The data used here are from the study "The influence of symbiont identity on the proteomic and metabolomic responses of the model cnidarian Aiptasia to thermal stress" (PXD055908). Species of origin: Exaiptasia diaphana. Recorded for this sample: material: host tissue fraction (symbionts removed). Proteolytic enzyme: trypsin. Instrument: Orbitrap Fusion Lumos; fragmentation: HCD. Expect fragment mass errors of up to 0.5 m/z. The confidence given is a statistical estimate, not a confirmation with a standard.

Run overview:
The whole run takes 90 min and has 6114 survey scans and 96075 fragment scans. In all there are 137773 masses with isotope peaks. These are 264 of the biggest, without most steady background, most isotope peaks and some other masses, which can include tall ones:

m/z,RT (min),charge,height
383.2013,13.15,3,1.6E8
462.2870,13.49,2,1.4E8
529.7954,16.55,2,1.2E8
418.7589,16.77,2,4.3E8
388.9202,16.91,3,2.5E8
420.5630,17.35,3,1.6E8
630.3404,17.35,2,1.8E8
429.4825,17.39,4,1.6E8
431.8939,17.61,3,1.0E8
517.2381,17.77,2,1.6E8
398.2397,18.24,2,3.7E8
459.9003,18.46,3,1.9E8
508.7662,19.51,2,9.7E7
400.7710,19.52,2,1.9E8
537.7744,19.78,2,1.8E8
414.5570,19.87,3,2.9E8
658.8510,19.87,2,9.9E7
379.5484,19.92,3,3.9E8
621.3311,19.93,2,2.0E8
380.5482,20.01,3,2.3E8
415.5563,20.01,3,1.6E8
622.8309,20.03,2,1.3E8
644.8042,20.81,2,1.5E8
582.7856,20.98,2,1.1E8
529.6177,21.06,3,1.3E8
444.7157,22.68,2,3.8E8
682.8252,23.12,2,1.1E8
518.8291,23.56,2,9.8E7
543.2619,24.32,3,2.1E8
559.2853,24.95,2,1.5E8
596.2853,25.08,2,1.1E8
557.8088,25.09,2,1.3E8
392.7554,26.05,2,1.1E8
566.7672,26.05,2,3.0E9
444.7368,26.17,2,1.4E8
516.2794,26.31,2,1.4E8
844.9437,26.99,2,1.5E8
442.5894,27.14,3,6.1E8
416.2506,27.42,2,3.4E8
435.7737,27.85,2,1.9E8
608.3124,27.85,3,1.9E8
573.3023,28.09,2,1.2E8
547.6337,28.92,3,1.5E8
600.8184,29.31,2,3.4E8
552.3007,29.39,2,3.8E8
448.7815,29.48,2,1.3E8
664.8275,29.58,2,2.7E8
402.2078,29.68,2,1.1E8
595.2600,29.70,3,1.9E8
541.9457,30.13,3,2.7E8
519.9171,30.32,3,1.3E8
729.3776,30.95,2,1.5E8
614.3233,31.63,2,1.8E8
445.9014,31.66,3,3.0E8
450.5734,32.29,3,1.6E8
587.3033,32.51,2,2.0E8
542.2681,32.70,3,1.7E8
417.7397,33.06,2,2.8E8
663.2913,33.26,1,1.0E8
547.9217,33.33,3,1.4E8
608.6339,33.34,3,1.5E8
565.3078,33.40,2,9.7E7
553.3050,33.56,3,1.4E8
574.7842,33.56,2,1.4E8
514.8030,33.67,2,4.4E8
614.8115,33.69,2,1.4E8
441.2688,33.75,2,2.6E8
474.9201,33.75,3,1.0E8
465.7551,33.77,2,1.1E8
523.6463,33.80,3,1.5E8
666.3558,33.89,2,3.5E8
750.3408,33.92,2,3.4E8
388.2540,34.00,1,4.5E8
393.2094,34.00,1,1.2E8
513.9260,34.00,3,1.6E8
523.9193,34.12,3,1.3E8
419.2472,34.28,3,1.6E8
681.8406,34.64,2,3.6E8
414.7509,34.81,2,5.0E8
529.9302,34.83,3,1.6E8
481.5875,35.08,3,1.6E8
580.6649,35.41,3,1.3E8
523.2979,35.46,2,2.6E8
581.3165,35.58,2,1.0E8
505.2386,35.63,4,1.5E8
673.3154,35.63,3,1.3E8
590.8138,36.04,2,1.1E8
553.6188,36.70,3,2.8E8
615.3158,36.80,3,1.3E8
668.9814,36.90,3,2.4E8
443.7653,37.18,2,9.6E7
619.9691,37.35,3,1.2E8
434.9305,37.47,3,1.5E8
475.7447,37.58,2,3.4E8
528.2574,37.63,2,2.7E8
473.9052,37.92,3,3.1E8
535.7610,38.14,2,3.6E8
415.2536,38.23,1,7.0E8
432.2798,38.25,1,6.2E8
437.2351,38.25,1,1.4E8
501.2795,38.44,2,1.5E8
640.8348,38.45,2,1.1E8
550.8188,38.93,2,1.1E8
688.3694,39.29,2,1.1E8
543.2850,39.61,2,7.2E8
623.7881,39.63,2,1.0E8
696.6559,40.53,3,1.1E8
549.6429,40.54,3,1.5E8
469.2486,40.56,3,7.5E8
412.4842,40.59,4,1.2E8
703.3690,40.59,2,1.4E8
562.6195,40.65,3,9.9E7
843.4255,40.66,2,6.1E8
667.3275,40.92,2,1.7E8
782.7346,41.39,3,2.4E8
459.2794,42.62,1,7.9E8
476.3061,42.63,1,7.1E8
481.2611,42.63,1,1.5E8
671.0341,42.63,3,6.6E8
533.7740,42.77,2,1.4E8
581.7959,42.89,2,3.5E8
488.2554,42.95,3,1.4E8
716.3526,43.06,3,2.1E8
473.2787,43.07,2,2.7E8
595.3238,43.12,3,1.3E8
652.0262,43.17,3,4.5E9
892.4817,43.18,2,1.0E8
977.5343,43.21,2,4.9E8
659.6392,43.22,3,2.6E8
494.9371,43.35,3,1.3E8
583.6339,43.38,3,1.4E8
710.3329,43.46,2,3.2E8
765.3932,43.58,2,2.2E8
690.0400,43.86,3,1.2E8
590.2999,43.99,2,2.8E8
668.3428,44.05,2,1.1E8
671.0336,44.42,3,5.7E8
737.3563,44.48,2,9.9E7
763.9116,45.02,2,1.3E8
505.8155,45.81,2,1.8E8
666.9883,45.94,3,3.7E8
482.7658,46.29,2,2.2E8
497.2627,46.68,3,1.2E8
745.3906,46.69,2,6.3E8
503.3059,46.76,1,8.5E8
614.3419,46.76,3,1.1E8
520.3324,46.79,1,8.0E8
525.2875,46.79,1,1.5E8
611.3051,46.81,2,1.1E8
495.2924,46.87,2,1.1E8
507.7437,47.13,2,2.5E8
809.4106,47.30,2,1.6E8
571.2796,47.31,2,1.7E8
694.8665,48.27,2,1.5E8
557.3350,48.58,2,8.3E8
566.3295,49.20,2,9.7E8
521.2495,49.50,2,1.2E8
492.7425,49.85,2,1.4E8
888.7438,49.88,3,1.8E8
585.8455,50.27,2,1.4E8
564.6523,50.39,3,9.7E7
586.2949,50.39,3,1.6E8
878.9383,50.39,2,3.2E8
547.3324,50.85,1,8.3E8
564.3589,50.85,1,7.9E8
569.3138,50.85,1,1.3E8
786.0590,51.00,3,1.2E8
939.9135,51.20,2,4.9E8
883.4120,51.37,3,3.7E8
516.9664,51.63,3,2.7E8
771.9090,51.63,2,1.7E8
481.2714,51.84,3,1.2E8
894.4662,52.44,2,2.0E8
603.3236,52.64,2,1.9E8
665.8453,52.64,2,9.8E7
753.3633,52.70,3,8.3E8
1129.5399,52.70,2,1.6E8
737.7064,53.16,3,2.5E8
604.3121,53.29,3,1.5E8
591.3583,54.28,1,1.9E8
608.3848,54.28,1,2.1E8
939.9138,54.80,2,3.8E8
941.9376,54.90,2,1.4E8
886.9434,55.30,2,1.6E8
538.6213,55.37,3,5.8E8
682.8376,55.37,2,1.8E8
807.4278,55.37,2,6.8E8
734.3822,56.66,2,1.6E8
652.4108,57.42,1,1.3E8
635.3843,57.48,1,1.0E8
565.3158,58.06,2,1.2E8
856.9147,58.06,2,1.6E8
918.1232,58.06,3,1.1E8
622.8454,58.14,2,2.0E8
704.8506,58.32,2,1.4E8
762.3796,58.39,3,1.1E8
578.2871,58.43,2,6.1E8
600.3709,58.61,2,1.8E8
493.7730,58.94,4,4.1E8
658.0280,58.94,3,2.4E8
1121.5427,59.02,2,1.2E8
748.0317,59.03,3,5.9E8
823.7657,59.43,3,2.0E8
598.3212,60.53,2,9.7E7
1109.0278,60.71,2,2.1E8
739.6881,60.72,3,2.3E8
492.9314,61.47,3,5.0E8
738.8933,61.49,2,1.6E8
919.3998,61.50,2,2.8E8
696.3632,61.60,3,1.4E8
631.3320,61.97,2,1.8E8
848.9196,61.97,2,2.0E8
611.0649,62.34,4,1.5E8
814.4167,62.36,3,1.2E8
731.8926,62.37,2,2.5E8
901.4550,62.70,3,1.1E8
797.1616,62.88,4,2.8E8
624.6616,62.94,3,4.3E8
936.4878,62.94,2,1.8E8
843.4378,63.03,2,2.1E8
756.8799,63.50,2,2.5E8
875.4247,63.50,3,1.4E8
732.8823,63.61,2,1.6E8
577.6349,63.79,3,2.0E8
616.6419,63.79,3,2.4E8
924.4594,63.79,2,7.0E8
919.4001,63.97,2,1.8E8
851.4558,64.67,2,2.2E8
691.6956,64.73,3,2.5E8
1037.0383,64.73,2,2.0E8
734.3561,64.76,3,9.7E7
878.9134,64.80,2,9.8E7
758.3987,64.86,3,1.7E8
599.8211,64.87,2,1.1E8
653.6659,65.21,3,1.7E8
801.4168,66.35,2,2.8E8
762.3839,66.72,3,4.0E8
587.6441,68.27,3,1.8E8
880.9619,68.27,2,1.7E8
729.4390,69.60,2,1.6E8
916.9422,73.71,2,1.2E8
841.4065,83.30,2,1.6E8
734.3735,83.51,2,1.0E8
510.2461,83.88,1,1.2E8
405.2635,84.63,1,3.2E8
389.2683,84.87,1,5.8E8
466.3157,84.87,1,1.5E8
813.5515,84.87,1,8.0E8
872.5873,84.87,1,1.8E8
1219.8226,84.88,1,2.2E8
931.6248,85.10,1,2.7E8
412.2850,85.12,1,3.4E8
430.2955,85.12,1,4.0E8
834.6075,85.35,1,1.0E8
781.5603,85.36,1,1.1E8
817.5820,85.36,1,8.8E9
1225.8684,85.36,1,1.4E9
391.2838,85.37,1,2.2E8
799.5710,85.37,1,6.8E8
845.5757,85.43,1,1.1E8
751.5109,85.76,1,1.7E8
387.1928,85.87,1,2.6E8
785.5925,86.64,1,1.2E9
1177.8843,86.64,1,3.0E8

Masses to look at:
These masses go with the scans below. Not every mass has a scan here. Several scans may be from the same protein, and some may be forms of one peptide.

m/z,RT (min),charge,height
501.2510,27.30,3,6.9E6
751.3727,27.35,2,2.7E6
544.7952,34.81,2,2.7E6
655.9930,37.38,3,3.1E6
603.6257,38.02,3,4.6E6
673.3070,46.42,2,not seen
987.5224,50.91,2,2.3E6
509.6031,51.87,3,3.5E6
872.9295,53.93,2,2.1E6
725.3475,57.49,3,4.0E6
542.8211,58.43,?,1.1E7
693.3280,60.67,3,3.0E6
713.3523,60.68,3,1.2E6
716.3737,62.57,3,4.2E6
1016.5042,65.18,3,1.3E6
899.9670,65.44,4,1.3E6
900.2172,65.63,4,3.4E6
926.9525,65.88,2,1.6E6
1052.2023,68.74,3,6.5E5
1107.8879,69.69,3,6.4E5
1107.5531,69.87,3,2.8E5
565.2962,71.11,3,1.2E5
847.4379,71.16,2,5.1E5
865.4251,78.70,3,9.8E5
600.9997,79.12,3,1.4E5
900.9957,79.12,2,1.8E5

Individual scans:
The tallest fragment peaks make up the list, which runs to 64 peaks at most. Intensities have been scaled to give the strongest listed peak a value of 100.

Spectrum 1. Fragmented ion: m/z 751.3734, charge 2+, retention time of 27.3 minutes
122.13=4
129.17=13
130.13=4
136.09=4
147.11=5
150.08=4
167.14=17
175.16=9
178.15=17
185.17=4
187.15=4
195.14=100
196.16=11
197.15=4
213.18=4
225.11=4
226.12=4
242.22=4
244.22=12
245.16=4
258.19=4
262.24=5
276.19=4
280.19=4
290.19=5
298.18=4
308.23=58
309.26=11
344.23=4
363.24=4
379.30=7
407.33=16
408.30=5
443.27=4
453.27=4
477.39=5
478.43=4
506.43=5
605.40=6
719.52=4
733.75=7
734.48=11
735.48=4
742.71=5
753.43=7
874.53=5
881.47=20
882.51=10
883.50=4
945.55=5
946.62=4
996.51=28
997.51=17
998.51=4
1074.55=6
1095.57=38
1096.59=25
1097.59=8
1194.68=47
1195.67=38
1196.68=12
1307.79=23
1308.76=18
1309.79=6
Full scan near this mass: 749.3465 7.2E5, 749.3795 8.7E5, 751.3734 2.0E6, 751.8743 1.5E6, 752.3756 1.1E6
Matched peaks: 195.14 is b2 | 308.23 is b3 | 1194.68 is y10 | 1195.67 is y10+i | 1095.57 is y9 | 996.51 is y8 | 1096.59 is y9+i | 1307.79 is y11 | 881.47 is y7 | 1308.76 is y11+i | 167.14 is a2 | 997.51 is y8+i | 178.15 is b2-17 | 407.33 is b4 | 244.22 is y2-18 | 734.48 is y6-18 | 882.51 is y7+i | 175.16 is y1 | 379.30 is a4 | 605.40 is y5 | 477.39 is y4 | 290.19 is b3-18 | 408.30 is b4+i | 262.24 is y2 | 506.43 is b5 | 280.19 is a3 | 363.24 is y3
Peptide matches:
1. GHIVVDEFQNTSR: 99%
Protein: Glutathione-disulfide reductase (A0A913X0Z9)

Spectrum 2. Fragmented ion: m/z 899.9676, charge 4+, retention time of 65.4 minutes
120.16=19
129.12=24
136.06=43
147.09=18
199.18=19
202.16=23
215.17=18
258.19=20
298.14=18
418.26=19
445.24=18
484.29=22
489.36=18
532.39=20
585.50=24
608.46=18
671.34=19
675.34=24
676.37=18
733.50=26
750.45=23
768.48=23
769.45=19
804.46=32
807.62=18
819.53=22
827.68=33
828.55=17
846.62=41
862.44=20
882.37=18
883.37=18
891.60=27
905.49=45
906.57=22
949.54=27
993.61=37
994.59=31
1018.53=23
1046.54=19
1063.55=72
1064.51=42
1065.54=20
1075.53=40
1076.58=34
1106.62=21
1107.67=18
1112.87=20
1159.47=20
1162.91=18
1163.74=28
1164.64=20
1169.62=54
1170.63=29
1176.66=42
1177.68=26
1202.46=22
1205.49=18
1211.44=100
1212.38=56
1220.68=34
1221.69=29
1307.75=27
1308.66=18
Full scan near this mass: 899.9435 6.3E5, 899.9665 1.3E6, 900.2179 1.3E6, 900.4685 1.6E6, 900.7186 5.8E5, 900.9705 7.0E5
Matched peaks: 1211.44 is y23^2 | 1063.55 is b9 | 905.49 is y8 | 136.06 is Y immonium | 1176.66 is b10 | 1064.51 is b9+i | 1075.53 is y10 | 1076.58 is y10+i | 827.68 is y16^2 | 804.46 is y7 | 949.54 is b8 | 1177.68 is b10+i | 129.12 is y1-18 | 675.34 is y6 | 1018.53 is y9 | 202.16 is b2 | 906.57 is y8+i | 532.39 is b9^2 | 258.19 is y2-18 | 671.34 is b6 | 418.26 is y4 | 120.16 is F immonium | 1046.54 is b9-17 | 1205.49 is b22^2 | 298.14 is b3-17 | 147.09 is y1 | 1162.91 is y22^2
Peptide matches:
1. SNLKLDYDNIPTVVFSHPPIGTIGLTEEQAAEK: 99%
Protein: Glutathione-disulfide reductase (A0A913X0Z9)

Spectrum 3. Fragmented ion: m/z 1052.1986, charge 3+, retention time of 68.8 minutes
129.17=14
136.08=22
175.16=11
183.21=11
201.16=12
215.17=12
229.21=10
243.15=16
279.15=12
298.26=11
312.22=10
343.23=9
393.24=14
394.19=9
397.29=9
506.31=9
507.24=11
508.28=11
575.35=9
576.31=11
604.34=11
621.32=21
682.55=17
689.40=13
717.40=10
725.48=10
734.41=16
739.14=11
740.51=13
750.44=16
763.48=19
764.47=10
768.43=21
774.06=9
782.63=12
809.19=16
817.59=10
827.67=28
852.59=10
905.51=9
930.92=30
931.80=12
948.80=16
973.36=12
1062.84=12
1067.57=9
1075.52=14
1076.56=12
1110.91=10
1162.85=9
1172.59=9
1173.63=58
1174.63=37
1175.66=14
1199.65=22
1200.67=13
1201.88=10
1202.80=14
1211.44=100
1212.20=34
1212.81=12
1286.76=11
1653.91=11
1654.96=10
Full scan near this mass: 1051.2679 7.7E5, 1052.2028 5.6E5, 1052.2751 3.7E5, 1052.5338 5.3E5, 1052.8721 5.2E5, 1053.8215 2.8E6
Relative to scan 2, this peptide measures about 442.27 Da lighter. Shared peaks include that scan's y8, y10, y16^2, y22^2 and y23^2. Moved by the same mass: scan 2's b6 to 229.21 (b2 here), b8 to 507.24 (b4 here), b9 to 621.32 (b5 here), b10 to 734.41 (b6 here).
Matched peaks: 1211.44 is y23^2 | 930.92 is y18-18^2 or y18-17^2 | 827.67 is y16^2 | 136.08 is Y immonium | 621.32 is b5 | 734.41 is b6 | 129.17 is y1-18 | 1075.52 is y10 | 1076.56 is y10+i | 1062.84 is y20^2 | 201.16 is a2 | 604.34 is b5-17 | 507.24 is b4 | 1653.91 is y16 | 717.40 is b6-17 | 1654.96 is y16+i | 229.21 is b2 | 905.51 is y8 | 1162.85 is y22^2
Peptide matches:
1. LDYDNIPTVVFSHPPIGTIGLTEEQAAEK: 90%
Protein: Glutathione-disulfide reductase (A0A913X0Z9)

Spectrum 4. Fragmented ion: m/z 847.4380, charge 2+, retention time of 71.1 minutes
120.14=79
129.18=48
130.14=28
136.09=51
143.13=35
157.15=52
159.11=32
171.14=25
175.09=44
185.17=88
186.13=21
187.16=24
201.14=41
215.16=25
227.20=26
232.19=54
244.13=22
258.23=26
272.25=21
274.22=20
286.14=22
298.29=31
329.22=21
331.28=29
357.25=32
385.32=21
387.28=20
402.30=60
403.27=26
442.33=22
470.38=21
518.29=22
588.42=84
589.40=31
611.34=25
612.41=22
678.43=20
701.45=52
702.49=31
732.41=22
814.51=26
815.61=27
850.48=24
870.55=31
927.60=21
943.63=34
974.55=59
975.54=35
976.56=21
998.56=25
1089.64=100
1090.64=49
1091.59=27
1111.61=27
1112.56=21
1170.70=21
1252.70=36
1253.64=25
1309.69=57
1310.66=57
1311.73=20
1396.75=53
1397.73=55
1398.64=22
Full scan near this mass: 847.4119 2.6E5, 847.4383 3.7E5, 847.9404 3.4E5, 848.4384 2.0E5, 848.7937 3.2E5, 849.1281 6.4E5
Matched peaks: 1089.64 is y9 | 185.17 is b2 | 588.42 is y5 | 402.30 is y4 | 974.55 is y8 | 1309.69 is y11 | 1310.66 is y11+i | 1397.73 is y12+i | 232.19 is y2 | 1396.75 is y12 | 157.15 is a2 | 701.45 is y6 | 136.09 is Y immonium | 1090.64 is y9+i | 175.09 is y1 | 1252.70 is y10 | 975.54 is y8+i | 357.25 is a4 | 159.11 is W immonium | 298.29 is b3 | 589.40 is y5+i | 702.49 is y6+i | 331.28 is y3 | 814.51 is y7 | 215.16 is y2-17 | 1253.64 is y10+i | 442.33 is b5 | 385.32 is b4
Peptide matches:
1. LALSGYDC[Carbamidomethyl]LLWAVGR: 99%
Protein: Glutathione-disulfide reductase (A0A913X0Z9)

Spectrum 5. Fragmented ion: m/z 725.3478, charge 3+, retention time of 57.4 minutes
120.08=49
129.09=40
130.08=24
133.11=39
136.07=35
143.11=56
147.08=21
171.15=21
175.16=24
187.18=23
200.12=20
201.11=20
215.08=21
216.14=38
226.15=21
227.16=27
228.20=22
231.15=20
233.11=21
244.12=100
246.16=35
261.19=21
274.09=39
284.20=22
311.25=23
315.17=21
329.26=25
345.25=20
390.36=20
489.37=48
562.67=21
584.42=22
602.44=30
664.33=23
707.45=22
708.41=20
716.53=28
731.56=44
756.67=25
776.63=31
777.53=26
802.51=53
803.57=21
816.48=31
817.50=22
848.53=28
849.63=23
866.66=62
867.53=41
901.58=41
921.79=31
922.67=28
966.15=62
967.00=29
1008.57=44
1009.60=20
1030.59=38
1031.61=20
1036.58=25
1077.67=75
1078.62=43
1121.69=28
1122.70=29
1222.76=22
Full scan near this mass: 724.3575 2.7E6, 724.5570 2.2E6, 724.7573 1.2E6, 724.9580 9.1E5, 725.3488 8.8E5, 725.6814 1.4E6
Matched peaks: 244.12 is b2 | 866.66 is y15^2 | 966.15 is y17^2 | 802.51 is y8 | 489.37 is y5 | 731.56 is y7 | 901.58 is y9 | 1030.59 is y10 | 216.14 is a2 | 136.07 is Y immonium | 602.44 is y6 | 227.16 is b2-17 | 175.16 is y1 | 664.33 is y12^2 | 584.42 is y11^2 or y6-18 | 803.57 is y8+i | 315.17 is b3 | 226.15 is b2-18 | 1031.61 is y10+i
Peptide matches:
1. DQAQYQLC[Carbamidomethyl]HEVAEIGGSIR: 99%
Protein: Tektin (A0A913XC08)

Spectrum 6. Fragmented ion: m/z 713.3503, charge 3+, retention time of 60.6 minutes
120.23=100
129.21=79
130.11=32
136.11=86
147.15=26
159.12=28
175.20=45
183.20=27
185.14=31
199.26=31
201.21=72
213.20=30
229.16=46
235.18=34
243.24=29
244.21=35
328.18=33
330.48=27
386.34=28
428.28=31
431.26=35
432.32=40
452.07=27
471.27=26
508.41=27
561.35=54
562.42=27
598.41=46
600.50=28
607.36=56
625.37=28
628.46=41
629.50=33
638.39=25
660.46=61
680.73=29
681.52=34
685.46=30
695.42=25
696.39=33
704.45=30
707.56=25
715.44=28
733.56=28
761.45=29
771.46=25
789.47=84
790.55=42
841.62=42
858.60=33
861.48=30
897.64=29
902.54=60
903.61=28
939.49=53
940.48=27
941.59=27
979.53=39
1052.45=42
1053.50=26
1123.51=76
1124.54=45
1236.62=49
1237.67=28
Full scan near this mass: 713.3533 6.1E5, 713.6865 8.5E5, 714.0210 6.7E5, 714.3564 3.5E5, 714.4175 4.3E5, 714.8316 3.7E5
Matched peaks: 789.47 is y6 | 1123.51 is b10 | 660.46 is y5 | 902.54 is y7 | 561.35 is y4 | 939.49 is b8 | 1236.62 is b11 | 229.16 is a2 | 175.20 is y1 | 1124.54 is b10+i | 790.55 is y6+i | 841.62 is y14^2 | 1052.45 is b9 | 432.32 is y3 | 328.18 is b3 | 1237.67 is b11+i | 733.56 is y12^2 | 600.50 is y10^2 | 903.61 is y7+i | 941.59 is y16^2 | 452.07 is y7^2 | 508.41 is y8^2 | 940.48 is b8+i | 1053.50 is b9+i | 771.46 is y6-18 | 707.56 is precursor-18^3
Peptide matches:
1. C[Pyro-carbamidomethyl]LAETDHEIALLEVEKER: 70%
2. another sequence or form: 30%
Protein: Tektin (A0A913XC08), if the peptide is right

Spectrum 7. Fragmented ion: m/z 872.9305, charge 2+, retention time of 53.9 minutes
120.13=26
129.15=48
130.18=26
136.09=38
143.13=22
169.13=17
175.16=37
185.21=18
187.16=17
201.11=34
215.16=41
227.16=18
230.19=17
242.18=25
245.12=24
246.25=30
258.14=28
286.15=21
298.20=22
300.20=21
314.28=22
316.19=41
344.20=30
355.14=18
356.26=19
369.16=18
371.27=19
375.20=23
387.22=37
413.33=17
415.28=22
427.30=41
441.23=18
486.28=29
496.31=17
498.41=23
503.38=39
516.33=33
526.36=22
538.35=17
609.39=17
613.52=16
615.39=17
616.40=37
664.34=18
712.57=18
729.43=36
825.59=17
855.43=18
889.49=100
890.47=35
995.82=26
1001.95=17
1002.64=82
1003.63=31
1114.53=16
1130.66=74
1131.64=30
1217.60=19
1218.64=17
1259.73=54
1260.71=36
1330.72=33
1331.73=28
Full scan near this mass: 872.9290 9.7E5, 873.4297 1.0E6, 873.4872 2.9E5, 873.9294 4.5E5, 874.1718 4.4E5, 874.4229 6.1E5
Matched peaks: 889.49 is y7 | 1002.64 is y8 | 1130.66 is y9 | 1259.73 is y10 | 316.19 is a3 | 215.16 is b2 | 503.38 is y4 | 616.40 is y5 | 175.16 is y1 | 387.22 is a4 | 1260.71 is y10+i | 729.43 is y6 | 890.47 is y7+i | 1330.72 is y11 | 1003.63 is y8+i | 344.20 is b3 | 1131.64 is y9+i | 246.25 is y2 | 486.28 is b5 | 1331.73 is y11+i | 375.20 is y3 | 415.28 is b4 | 615.39 is b6 | 187.16 is a2
Peptide matches:
1. VDEAAEQLC[Carbamidomethyl]LLQEAR: 99%
Protein: Tektin (A0A913XC08)

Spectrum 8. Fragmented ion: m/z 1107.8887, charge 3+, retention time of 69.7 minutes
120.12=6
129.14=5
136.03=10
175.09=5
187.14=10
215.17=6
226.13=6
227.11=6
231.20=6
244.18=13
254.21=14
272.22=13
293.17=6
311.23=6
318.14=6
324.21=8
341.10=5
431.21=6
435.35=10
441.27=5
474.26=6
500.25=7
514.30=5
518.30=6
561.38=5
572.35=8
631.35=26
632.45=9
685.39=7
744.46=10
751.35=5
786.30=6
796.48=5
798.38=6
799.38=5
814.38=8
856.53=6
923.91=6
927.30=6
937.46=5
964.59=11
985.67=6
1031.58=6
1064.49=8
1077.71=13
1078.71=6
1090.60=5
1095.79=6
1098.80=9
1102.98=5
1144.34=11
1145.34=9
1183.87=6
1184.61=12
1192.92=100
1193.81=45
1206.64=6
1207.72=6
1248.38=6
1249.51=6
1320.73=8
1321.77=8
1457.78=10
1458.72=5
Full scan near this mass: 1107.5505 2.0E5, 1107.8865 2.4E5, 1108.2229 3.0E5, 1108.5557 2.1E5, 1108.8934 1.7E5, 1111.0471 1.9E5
Matched peaks: 1192.92 is y20^2 | 631.35 is y5 | 254.21 is b3-18 or y2-18 | 272.22 is y2 or b3 | 1077.71 is y9 | 244.18 is a3 | 964.59 is y8 | 1144.34 is y19^2 | 435.35 is y3 or b4 | 136.03 is Y immonium | 744.46 is y6 | 1457.78 is y12 | 632.45 is y5+i | 1320.73 is y11 | 1321.77 is y11+i | 120.12 is F immonium | 518.30 is b5-18 | 1078.71 is y9+i | 1095.79 is y18^2 | 1207.72 is b22^2 | 1206.64 is y10 | 175.09 is y1 | 1458.72 is y12+i | 937.46 is b9
Peptide matches:
1. ATVYTASNEPPEFTIELHNELGYLPVYPR at M+1: 95%
Protein: TauD/TfdA-like domain-containing protein (A0A913Y3S0)

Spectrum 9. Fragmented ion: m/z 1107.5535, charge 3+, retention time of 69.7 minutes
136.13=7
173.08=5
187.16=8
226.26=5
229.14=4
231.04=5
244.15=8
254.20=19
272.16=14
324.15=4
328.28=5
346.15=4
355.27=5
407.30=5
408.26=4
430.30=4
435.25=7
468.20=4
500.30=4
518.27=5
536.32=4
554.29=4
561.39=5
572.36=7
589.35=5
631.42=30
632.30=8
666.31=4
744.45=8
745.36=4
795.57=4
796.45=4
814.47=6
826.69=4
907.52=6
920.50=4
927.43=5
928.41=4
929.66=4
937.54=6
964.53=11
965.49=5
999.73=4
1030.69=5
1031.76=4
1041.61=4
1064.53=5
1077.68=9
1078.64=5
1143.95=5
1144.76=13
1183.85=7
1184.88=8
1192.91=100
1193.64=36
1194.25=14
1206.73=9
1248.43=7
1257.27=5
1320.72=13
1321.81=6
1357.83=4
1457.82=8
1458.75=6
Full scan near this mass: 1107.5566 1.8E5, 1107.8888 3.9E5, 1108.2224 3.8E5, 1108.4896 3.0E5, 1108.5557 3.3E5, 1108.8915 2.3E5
Matched peaks: 1192.91 is y20^2 | 631.42 is y5 | 254.20 is b3-18 or y2-18 | 272.16 is y2 or b3 | 1320.72 is y11 | 964.53 is y8 | 1206.73 is y10 | 1077.68 is y9 | 1457.82 is y12 | 632.30 is y5+i | 744.45 is y6 | 244.15 is a3 | 136.13 is Y immonium | 937.54 is b9 | 1458.75 is y12+i | 1321.81 is y11+i | 907.52 is y7 | 407.30 is a4 | 1078.64 is y9+i | 173.08 is b2 | 589.35 is b6-18 | 1257.27 is y21^2 | 965.49 is y8+i | 518.27 is b5-18 | 536.32 is b5 | 745.36 is y6+i | 920.50 is b9-17 | 1357.83 is y23^2
Peptide matches:
1. ATVYTASNEPPEFTIELHNELGYLPVYPR: 98%
Protein: TauD/TfdA-like domain-containing protein (A0A913Y3S0)

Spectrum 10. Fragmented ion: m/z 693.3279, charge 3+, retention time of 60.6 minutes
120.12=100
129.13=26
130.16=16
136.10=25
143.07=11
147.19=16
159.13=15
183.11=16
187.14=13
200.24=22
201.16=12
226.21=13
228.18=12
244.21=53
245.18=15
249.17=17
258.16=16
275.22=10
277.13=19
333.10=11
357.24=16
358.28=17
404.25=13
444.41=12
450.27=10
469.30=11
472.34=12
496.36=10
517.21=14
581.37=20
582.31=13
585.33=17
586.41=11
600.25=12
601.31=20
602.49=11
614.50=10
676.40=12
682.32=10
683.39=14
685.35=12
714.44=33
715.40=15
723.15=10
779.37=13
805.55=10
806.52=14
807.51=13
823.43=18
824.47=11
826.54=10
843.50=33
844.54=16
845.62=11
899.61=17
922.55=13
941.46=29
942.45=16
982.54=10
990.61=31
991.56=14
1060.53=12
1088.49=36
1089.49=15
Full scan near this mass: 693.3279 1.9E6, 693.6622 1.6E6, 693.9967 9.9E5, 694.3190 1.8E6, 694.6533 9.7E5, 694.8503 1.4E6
Matched peaks: 120.12 is F immonium | 244.21 is y2 | 1088.49 is b11 | 714.44 is y6 | 843.50 is y7 | 990.61 is y8 | 941.46 is b10 | 129.13 is y1-18 | 581.37 is b6 | 601.31 is y5 | 357.24 is y3 | 844.54 is y7+i | 942.45 is b10+i | 147.19 is y1 | 715.40 is y6+i | 1089.49 is b11+i | 991.56 is y8+i | 226.21 is y2-18 | 472.34 is y4 | 682.32 is b7
Peptide matches:
1. GSEHGITSDGFFELEDLPK: 99%
Protein: Glutathione-disulfide reductase (A0A913X0Z9)

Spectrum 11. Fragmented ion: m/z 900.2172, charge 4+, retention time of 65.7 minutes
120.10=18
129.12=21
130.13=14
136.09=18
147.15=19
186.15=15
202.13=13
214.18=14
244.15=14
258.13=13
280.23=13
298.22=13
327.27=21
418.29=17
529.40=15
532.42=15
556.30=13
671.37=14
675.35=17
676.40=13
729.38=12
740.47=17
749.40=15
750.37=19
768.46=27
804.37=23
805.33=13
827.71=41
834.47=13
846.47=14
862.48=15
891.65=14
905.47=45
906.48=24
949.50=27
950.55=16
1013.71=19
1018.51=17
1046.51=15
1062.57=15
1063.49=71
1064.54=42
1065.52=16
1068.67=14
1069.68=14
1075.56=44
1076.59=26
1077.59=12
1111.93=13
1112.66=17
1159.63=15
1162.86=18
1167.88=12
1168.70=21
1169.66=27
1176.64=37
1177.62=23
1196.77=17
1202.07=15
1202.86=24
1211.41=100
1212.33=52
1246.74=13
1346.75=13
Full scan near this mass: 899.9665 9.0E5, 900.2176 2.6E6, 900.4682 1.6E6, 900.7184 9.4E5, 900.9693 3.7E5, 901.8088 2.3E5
Matched peaks: 1211.41 is y23^2 | 1063.49 is b9 | 905.47 is y8 | 1075.56 is y10 | 1064.54 is b9+i | 827.71 is y16^2 | 1176.64 is b10 | 949.50 is b8 | 1076.59 is y10+i | 906.48 is y8+i | 1177.62 is b10+i | 804.37 is y7 | 129.12 is y1-18 | 147.15 is y1 | 1162.86 is y22^2 | 136.09 is Y immonium | 120.10 is F immonium | 1018.51 is y9 | 675.35 is y6 | 418.29 is y4 | 950.55 is b8+i | 1159.63 is b10-17 | 1062.57 is y20^2 | 532.42 is b9^2 | 1046.51 is b9-17 | 671.37 is b6 | 1069.68 is b19^2 | 258.13 is y2-18 | 202.13 is b2 | 834.47 is b7 | 805.33 is y7+i | 1346.75 is y13 | 556.30 is b5
Peptide matches:
1. SNLKLDYDNIPTVVFSHPPIGTIGLTEEQAAEK at M+1: 99%
Protein: Glutathione-disulfide reductase (A0A913X0Z9)

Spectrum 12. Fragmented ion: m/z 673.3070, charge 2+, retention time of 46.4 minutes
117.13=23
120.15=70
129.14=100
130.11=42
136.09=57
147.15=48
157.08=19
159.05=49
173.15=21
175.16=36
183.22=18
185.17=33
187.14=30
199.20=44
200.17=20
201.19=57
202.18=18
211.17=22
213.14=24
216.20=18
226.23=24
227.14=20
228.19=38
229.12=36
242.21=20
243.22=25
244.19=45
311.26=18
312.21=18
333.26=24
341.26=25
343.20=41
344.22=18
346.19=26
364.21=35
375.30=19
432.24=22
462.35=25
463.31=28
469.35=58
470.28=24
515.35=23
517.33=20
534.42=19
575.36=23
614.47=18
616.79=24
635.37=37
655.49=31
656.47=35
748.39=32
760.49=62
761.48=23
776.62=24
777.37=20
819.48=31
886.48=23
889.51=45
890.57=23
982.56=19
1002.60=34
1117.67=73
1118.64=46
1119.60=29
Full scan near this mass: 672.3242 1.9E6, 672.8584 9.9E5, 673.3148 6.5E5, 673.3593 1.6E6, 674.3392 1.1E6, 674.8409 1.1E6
Matched peaks: 129.14 is y1-18 | 120.15 is F immonium | 136.09 is Y immonium | 147.15 is y1 | 199.20 is b2-18 | 635.37 is y6 | 364.21 is y3 or b3 | 748.39 is y7 | 819.48 is y8 | 463.31 is y4 | 346.19 is b3-18 or y3-18 | 982.56 is y9
Peptide matches:
1. ESFYALGDVC[Carbamidomethyl]GK: 99%
Protein: Glutathione-disulfide reductase (A0A913X0Z9)

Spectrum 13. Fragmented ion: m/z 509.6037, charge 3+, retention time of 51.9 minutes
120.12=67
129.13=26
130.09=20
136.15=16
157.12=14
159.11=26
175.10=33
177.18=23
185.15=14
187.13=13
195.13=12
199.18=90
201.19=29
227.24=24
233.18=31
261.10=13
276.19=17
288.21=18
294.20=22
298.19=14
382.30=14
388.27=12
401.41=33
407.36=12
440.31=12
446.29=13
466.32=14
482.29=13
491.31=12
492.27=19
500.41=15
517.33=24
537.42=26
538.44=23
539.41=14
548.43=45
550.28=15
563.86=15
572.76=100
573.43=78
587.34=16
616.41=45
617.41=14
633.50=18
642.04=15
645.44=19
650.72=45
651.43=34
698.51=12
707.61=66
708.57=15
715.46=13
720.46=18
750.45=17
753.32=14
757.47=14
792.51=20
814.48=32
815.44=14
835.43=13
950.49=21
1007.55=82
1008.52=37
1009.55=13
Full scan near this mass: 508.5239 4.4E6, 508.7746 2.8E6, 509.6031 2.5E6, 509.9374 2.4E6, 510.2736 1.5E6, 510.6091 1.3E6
Matched peaks: 572.76 is y10^2 | 199.18 is a2 | 1007.55 is y9 | 120.12 is F immonium | 707.61 is y13^2 | 548.43 is y4 | 650.72 is y12^2 | 1008.52 is y9+i | 175.10 is y1 | 401.41 is y3 | 201.19 is y3^2 | 227.24 is b2 | 950.49 is y8 | 645.44 is y5-18 | 288.21 is y2 | 720.46 is y6 | 563.86 is b11^2 or y10-18^2 | 157.12 is y1-18 | 835.43 is y7
Peptide matches:
1. LLGVHGDDGDFLIR: 99%
Protein: Uncharacterized protein (A0A913WR38)

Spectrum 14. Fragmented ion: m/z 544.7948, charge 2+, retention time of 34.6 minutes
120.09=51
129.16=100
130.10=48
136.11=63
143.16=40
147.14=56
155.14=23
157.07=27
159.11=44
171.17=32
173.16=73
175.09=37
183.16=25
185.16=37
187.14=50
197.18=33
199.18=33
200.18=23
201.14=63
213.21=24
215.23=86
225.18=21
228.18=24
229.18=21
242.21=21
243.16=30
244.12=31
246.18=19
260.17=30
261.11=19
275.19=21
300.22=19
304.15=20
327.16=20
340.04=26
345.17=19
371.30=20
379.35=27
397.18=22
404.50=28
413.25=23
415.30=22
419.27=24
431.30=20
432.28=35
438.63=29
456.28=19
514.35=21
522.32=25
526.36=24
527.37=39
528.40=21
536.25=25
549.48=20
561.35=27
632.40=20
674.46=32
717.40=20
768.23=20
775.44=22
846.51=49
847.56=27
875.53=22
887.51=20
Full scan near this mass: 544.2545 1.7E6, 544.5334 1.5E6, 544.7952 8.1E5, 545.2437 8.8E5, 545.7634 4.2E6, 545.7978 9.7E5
Matched peaks: 129.16 is y1-18 | 215.23 is a2 | 147.14 is y1 | 846.51 is y8 | 432.28 is y4 | 674.46 is y6 | 260.17 is y2 | 243.16 is b2 | 561.35 is y5 | 847.56 is y8+i | 415.30 is b4 | 397.18 is b4-18 | 775.44 is y7 | 242.21 is y2-18 | 225.18 is b2-18
Peptide matches:
1. EIATLEGDIK: 99%
Protein: Tektin (A0A913XC08)

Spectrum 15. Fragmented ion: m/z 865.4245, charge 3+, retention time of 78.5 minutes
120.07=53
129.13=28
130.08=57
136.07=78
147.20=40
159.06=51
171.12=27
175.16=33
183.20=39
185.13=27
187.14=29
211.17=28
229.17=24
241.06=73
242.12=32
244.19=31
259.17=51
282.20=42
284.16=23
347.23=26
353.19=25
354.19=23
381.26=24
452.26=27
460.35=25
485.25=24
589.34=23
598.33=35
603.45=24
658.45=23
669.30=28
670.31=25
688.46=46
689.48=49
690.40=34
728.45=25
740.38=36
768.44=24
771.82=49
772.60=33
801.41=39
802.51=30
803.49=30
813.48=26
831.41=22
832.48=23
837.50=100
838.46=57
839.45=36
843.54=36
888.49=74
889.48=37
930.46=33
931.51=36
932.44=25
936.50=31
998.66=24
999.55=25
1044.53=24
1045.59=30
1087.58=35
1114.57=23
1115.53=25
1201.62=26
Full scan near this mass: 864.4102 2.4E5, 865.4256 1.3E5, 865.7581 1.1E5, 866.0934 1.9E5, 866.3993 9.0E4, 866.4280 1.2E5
Matched peaks: 136.07 is Y immonium | 888.49 is y8 | 241.06 is b2-18 | 130.08 is b1 | 259.17 is b2 | 688.46 is b12-18^2 | 147.20 is y1 | 889.48 is y8+i | 740.38 is y13^2 | 598.33 is b5 | 1087.58 is y10 | 930.46 is b17-18^2 | 669.30 is b6 | 129.13 is y1-18 | 347.23 is y3 | 1201.62 is y11 | 1115.53 is b10 or b20-18^2 | 460.35 is y4 | 485.25 is b4 | 768.44 is b7 | 589.34 is y5 | 831.41 is y7
Peptide matches:
1. [Acetyl]-SEEPIAVALYDYNAQGNQELSIK: 99%
Protein: Uncharacterized protein (A0A913WR38)

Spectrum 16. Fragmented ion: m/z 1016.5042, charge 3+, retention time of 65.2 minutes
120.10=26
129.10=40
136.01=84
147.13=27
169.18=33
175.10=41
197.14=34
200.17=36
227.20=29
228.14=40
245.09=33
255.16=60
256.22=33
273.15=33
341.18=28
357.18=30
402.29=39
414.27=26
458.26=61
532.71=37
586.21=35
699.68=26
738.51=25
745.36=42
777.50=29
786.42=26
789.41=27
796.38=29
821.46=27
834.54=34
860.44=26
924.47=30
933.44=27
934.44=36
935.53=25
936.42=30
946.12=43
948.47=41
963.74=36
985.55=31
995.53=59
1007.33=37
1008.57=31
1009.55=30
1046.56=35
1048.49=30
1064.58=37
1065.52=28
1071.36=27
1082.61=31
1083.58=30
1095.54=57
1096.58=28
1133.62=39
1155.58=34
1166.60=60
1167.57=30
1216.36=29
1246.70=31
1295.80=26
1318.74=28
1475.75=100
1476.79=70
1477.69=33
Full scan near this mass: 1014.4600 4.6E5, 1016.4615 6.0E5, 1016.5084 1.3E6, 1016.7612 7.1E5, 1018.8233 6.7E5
Matched peaks: none
Peptide matches: unknown

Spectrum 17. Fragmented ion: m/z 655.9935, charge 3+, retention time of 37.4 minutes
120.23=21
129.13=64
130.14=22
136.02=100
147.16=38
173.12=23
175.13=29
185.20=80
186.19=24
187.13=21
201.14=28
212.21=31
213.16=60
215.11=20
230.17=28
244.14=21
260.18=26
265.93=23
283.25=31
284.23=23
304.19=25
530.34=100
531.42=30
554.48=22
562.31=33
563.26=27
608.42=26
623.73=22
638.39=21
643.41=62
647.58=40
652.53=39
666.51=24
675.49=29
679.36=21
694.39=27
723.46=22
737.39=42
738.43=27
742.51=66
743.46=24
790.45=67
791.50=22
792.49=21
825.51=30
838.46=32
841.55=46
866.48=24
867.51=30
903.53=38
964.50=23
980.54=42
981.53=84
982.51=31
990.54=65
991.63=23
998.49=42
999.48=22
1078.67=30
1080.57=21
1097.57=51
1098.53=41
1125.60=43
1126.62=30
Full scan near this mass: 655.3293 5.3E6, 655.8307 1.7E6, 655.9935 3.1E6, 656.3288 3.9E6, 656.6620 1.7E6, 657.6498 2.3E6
Matched peaks: 136.02 is Y immonium | 530.34 is y4 | 742.51 is y6 | 643.41 is y5 | 841.55 is y7 | 1125.60 is b9 | 1126.62 is b9+i | 175.13 is y1 | 694.39 is b5 | 304.19 is y2 | 743.46 is y6+i | 554.48 is b9-18^2
Peptide matches:
1. YRNPYSQSEVVIPEER: 99%
Protein: Uncharacterized protein (A0A913XCT0)

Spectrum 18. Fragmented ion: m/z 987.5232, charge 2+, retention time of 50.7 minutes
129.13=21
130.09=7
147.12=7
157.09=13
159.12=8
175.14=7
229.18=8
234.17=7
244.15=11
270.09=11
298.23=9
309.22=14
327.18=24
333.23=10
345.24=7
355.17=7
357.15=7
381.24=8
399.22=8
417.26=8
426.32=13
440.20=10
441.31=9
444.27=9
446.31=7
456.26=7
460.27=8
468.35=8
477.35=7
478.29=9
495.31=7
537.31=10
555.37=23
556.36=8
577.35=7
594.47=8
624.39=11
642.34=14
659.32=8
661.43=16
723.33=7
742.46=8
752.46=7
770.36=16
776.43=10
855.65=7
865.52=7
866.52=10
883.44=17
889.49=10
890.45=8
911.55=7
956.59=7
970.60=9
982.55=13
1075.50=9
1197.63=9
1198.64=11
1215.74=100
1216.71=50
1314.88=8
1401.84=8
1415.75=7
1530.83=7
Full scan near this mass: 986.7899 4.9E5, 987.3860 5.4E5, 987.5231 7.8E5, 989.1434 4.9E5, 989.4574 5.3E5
Matched peaks: 1215.74 is y11 | 1216.71 is y11+i | 327.18 is b4-18 | 555.37 is b6-18 | 129.13 is a2 or y1-18 | 661.43 is y6 | 642.34 is b7-18 | 426.32 is b5-18 | 157.09 is b2 | 244.15 is b3 | 1198.64 is b12 | 776.43 is y7 | 889.49 is y8 | 333.23 is y3 | 444.27 is b5 | 1197.63 is y11-18 | 1401.84 is y13 | 1314.88 is y12 | 446.31 is y4 | 234.17 is y2 | 147.12 is y1 | 1530.83 is y14 | 345.24 is b4
Peptide matches:
1. GVSTVESVPTQLDSQIVSK: 99%
Protein: Saccharopine dehydrogenase NADP binding domain-containing protein (A0A913Y7T0)

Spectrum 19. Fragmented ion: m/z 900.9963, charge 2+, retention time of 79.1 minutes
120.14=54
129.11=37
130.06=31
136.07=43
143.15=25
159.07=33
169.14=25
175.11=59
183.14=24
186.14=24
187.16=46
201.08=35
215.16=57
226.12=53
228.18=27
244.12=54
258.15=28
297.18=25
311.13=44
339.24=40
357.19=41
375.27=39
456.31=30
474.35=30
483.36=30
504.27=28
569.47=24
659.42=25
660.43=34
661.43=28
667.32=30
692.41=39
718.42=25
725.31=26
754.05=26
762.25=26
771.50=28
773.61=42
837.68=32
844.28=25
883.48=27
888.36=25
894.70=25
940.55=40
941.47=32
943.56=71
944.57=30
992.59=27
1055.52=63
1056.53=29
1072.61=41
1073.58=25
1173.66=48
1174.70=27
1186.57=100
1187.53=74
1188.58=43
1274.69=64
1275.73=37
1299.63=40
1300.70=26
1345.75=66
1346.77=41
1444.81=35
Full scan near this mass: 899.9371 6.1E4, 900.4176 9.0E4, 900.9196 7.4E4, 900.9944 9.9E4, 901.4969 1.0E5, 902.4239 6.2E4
Matched peaks: 943.56 is y8 | 1345.75 is y12 | 1274.69 is y11 | 175.11 is y1 | 244.12 is b3 | 226.12 is b3-18 | 1173.66 is y10 | 773.61 is y6 | 1346.77 is y12+i | 1072.61 is y9 | 357.19 is b4 | 339.24 is b4-18 | 1275.73 is y11+i | 1444.81 is y13 | 660.43 is y5 | 159.07 is W immonium | 474.35 is y4 | 456.31 is b5 | 944.57 is y8+i | 1174.70 is y10+i | 1073.58 is y9+i | 143.15 is b2
Peptide matches:
1. AATIVATTEGILWALDR: 99%
Protein: cAMP-dependent protein kinase type II regulatory subunit (A0A913XJC4)

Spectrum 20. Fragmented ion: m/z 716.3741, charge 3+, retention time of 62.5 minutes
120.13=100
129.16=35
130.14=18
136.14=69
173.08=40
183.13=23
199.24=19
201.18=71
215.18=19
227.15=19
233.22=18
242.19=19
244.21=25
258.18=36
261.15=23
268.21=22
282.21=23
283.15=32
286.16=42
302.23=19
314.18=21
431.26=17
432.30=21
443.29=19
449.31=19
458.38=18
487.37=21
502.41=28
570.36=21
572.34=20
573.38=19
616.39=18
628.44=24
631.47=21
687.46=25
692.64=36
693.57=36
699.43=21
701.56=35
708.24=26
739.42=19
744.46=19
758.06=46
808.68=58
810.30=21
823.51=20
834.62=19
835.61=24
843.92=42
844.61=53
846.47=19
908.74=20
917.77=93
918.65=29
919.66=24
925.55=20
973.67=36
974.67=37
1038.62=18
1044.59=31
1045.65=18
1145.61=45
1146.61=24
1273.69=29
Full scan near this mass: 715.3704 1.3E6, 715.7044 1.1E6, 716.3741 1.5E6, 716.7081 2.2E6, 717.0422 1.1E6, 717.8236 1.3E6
Matched peaks: 120.13 is F immonium | 917.77 is y16^2 | 201.18 is b2 | 808.68 is y14^2 | 758.06 is y13^2 | 1145.61 is y10 | 286.16 is a3 | 843.92 is y15^2 | 173.08 is a2 | 693.57 is b13-18^2 | 973.67 is y8 | 701.56 is y12^2 | 129.16 is y1-18 | 1044.59 is y9 | 1273.69 is y11 | 502.41 is y4 | 628.44 is y11-18^2 | 1146.61 is y10+i | 183.13 is b2-18 | 314.18 is b3 | 631.47 is y5 | 487.37 is y8^2 | 823.51 is b15^2 | 443.29 is b4-18 | 744.46 is y6 | 1045.65 is y9+i | 431.26 is y3
Peptide matches:
1. EAIFATLQQTANDLEAQRK: 99%
Protein: Tektin (A0A913XC08)

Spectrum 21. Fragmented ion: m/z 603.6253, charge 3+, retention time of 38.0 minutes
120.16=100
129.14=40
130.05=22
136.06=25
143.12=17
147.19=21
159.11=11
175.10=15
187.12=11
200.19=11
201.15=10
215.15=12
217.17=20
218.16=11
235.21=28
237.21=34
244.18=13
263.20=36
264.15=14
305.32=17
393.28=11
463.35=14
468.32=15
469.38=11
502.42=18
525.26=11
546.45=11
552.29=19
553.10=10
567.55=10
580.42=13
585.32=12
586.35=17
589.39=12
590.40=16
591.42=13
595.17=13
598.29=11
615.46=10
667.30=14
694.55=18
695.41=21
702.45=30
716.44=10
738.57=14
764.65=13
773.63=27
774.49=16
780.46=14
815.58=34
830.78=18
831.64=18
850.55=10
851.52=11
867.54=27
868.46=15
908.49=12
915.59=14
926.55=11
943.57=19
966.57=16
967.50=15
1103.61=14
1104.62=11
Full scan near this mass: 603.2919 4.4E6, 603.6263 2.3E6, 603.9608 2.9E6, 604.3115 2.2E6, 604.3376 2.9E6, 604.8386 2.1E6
Matched peaks: 120.16 is F immonium | 129.14 is y1-18 | 263.20 is b2 | 235.21 is a2 | 773.63 is y15^2 | 867.54 is y8 | 136.06 is Y immonium | 147.19 is y1 | 695.41 is y6 | 552.29 is y10^2 | 694.55 is y13^2 | 305.32 is y3 | 966.57 is y9 | 468.32 is y4 | 868.46 is y8+i | 1103.61 is y10 | 1104.62 is y10+i | 393.28 is a4 | 200.19 is y2-18
Peptide matches:
1. FDASGNLHVGDQVYSAK at M+1: 99%
Protein: Glutathione-disulfide reductase (A0A913X0Z9)

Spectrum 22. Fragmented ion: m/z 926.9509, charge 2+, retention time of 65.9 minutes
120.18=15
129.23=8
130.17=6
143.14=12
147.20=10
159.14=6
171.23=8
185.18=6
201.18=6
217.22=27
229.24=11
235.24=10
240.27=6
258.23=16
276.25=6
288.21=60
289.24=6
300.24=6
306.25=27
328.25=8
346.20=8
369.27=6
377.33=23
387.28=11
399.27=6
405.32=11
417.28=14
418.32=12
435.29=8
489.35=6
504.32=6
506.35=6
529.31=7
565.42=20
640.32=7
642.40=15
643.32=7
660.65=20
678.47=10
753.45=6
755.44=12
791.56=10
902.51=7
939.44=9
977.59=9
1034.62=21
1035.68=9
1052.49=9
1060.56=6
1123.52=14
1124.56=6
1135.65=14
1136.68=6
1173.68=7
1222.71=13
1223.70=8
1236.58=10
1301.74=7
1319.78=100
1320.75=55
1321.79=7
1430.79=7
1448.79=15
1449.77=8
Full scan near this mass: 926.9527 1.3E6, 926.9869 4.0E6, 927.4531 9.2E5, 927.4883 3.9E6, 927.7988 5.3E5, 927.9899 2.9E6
Matched peaks: none
Peptide matches: none found

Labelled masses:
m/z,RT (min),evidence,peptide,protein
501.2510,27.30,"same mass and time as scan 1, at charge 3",GHIVVDEFQNTSR,Glutathione-disulfide reductase (A0A913X0Z9)
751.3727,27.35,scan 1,GHIVVDEFQNTSR,Glutathione-disulfide reductase (A0A913X0Z9)
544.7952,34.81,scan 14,EIATLEGDIK,Tektin (A0A913XC08)
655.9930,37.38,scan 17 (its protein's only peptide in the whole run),YRNPYSQSEVVIPEER,Uncharacterized protein (A0A913XCT0) (rests on one peptide)
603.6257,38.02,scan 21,FDASGNLHVGDQVYSAK at M+1,Glutathione-disulfide reductase (A0A913X0Z9)
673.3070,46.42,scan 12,ESFYALGDVC[Carbamidomethyl]GK,Glutathione-disulfide reductase (A0A913X0Z9)
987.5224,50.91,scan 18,GVSTVESVPTQLDSQIVSK,Saccharopine dehydrogenase NADP binding domain-containing protein (A0A913Y7T0)
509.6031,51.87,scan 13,LLGVHGDDGDFLIR,Uncharacterized protein (A0A913WR38)
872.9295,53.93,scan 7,VDEAAEQLC[Carbamidomethyl]LLQEAR,Tektin (A0A913XC08)
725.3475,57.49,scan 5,DQAQYQLC[Carbamidomethyl]HEVAEIGGSIR,Tektin (A0A913XC08)
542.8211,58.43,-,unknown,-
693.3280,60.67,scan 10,GSEHGITSDGFFELEDLPK,Glutathione-disulfide reductase (A0A913X0Z9)
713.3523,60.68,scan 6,C[Pyro-carbamidomethyl]LAETDHEIALLEVEKER (uncertain),"Tektin (A0A913XC08), if the peptide is right"
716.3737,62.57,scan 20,EAIFATLQQTANDLEAQRK,Tektin (A0A913XC08)
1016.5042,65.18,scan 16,unknown,-
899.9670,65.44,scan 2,SNLKLDYDNIPTVVFSHPPIGTIGLTEEQAAEK,Glutathione-disulfide reductase (A0A913X0Z9)
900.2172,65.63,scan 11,SNLKLDYDNIPTVVFSHPPIGTIGLTEEQAAEK at M+1,Glutathione-disulfide reductase (A0A913X0Z9)
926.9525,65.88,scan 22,unknown,-
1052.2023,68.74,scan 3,LDYDNIPTVVFSHPPIGTIGLTEEQAAEK,Glutathione-disulfide reductase (A0A913X0Z9)
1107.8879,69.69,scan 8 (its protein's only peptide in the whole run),ATVYTASNEPPEFTIELHNELGYLPVYPR at M+1,TauD/TfdA-like domain-containing protein (A0A913Y3S0) (rests on one peptide)
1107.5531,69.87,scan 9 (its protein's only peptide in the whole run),ATVYTASNEPPEFTIELHNELGYLPVYPR,TauD/TfdA-like domain-containing protein (A0A913Y3S0) (rests on one peptide)
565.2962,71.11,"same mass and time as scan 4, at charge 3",LALSGYDC[Carbamidomethyl]LLWAVGR,Glutathione-disulfide reductase (A0A913X0Z9)
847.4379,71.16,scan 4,LALSGYDC[Carbamidomethyl]LLWAVGR,Glutathione-disulfide reductase (A0A913X0Z9)
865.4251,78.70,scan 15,[Acetyl]-SEEPIAVALYDYNAQGNQELSIK,Uncharacterized protein (A0A913WR38)
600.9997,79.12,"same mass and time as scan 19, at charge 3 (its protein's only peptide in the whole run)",AATIVATTEGILWALDR,cAMP-dependent protein kinase type II regulatory subunit (A0A913XJC4) (rests on one peptide)
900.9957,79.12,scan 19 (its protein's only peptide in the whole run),AATIVATTEGILWALDR,cAMP-dependent protein kinase type II regulatory subunit (A0A913XJC4) (rests on one peptide)

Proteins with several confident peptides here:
- Scans 1, 2, 3, 4, 10, 11, 12 and 21: 7 peptides of Glutathione-disulfide reductase (A0A913X0Z9). These scans cover residues 18-34, 51-69, 154-168, 188-212 and 235-267 of its 355 residues.
- Scans 5, 7, 14 and 20: 4 peptides of Tektin (A0A913XC08). These scans cover residues 155-169, 241-259, 289-298 and 332-350 of its 484 residues. Scan 6 may belong here too.
- Scans 13 and 15: 2 peptides of Uncharacterized protein (A0A913WR38). These scans cover residues 2-24 and 288-301 of its 372 residues.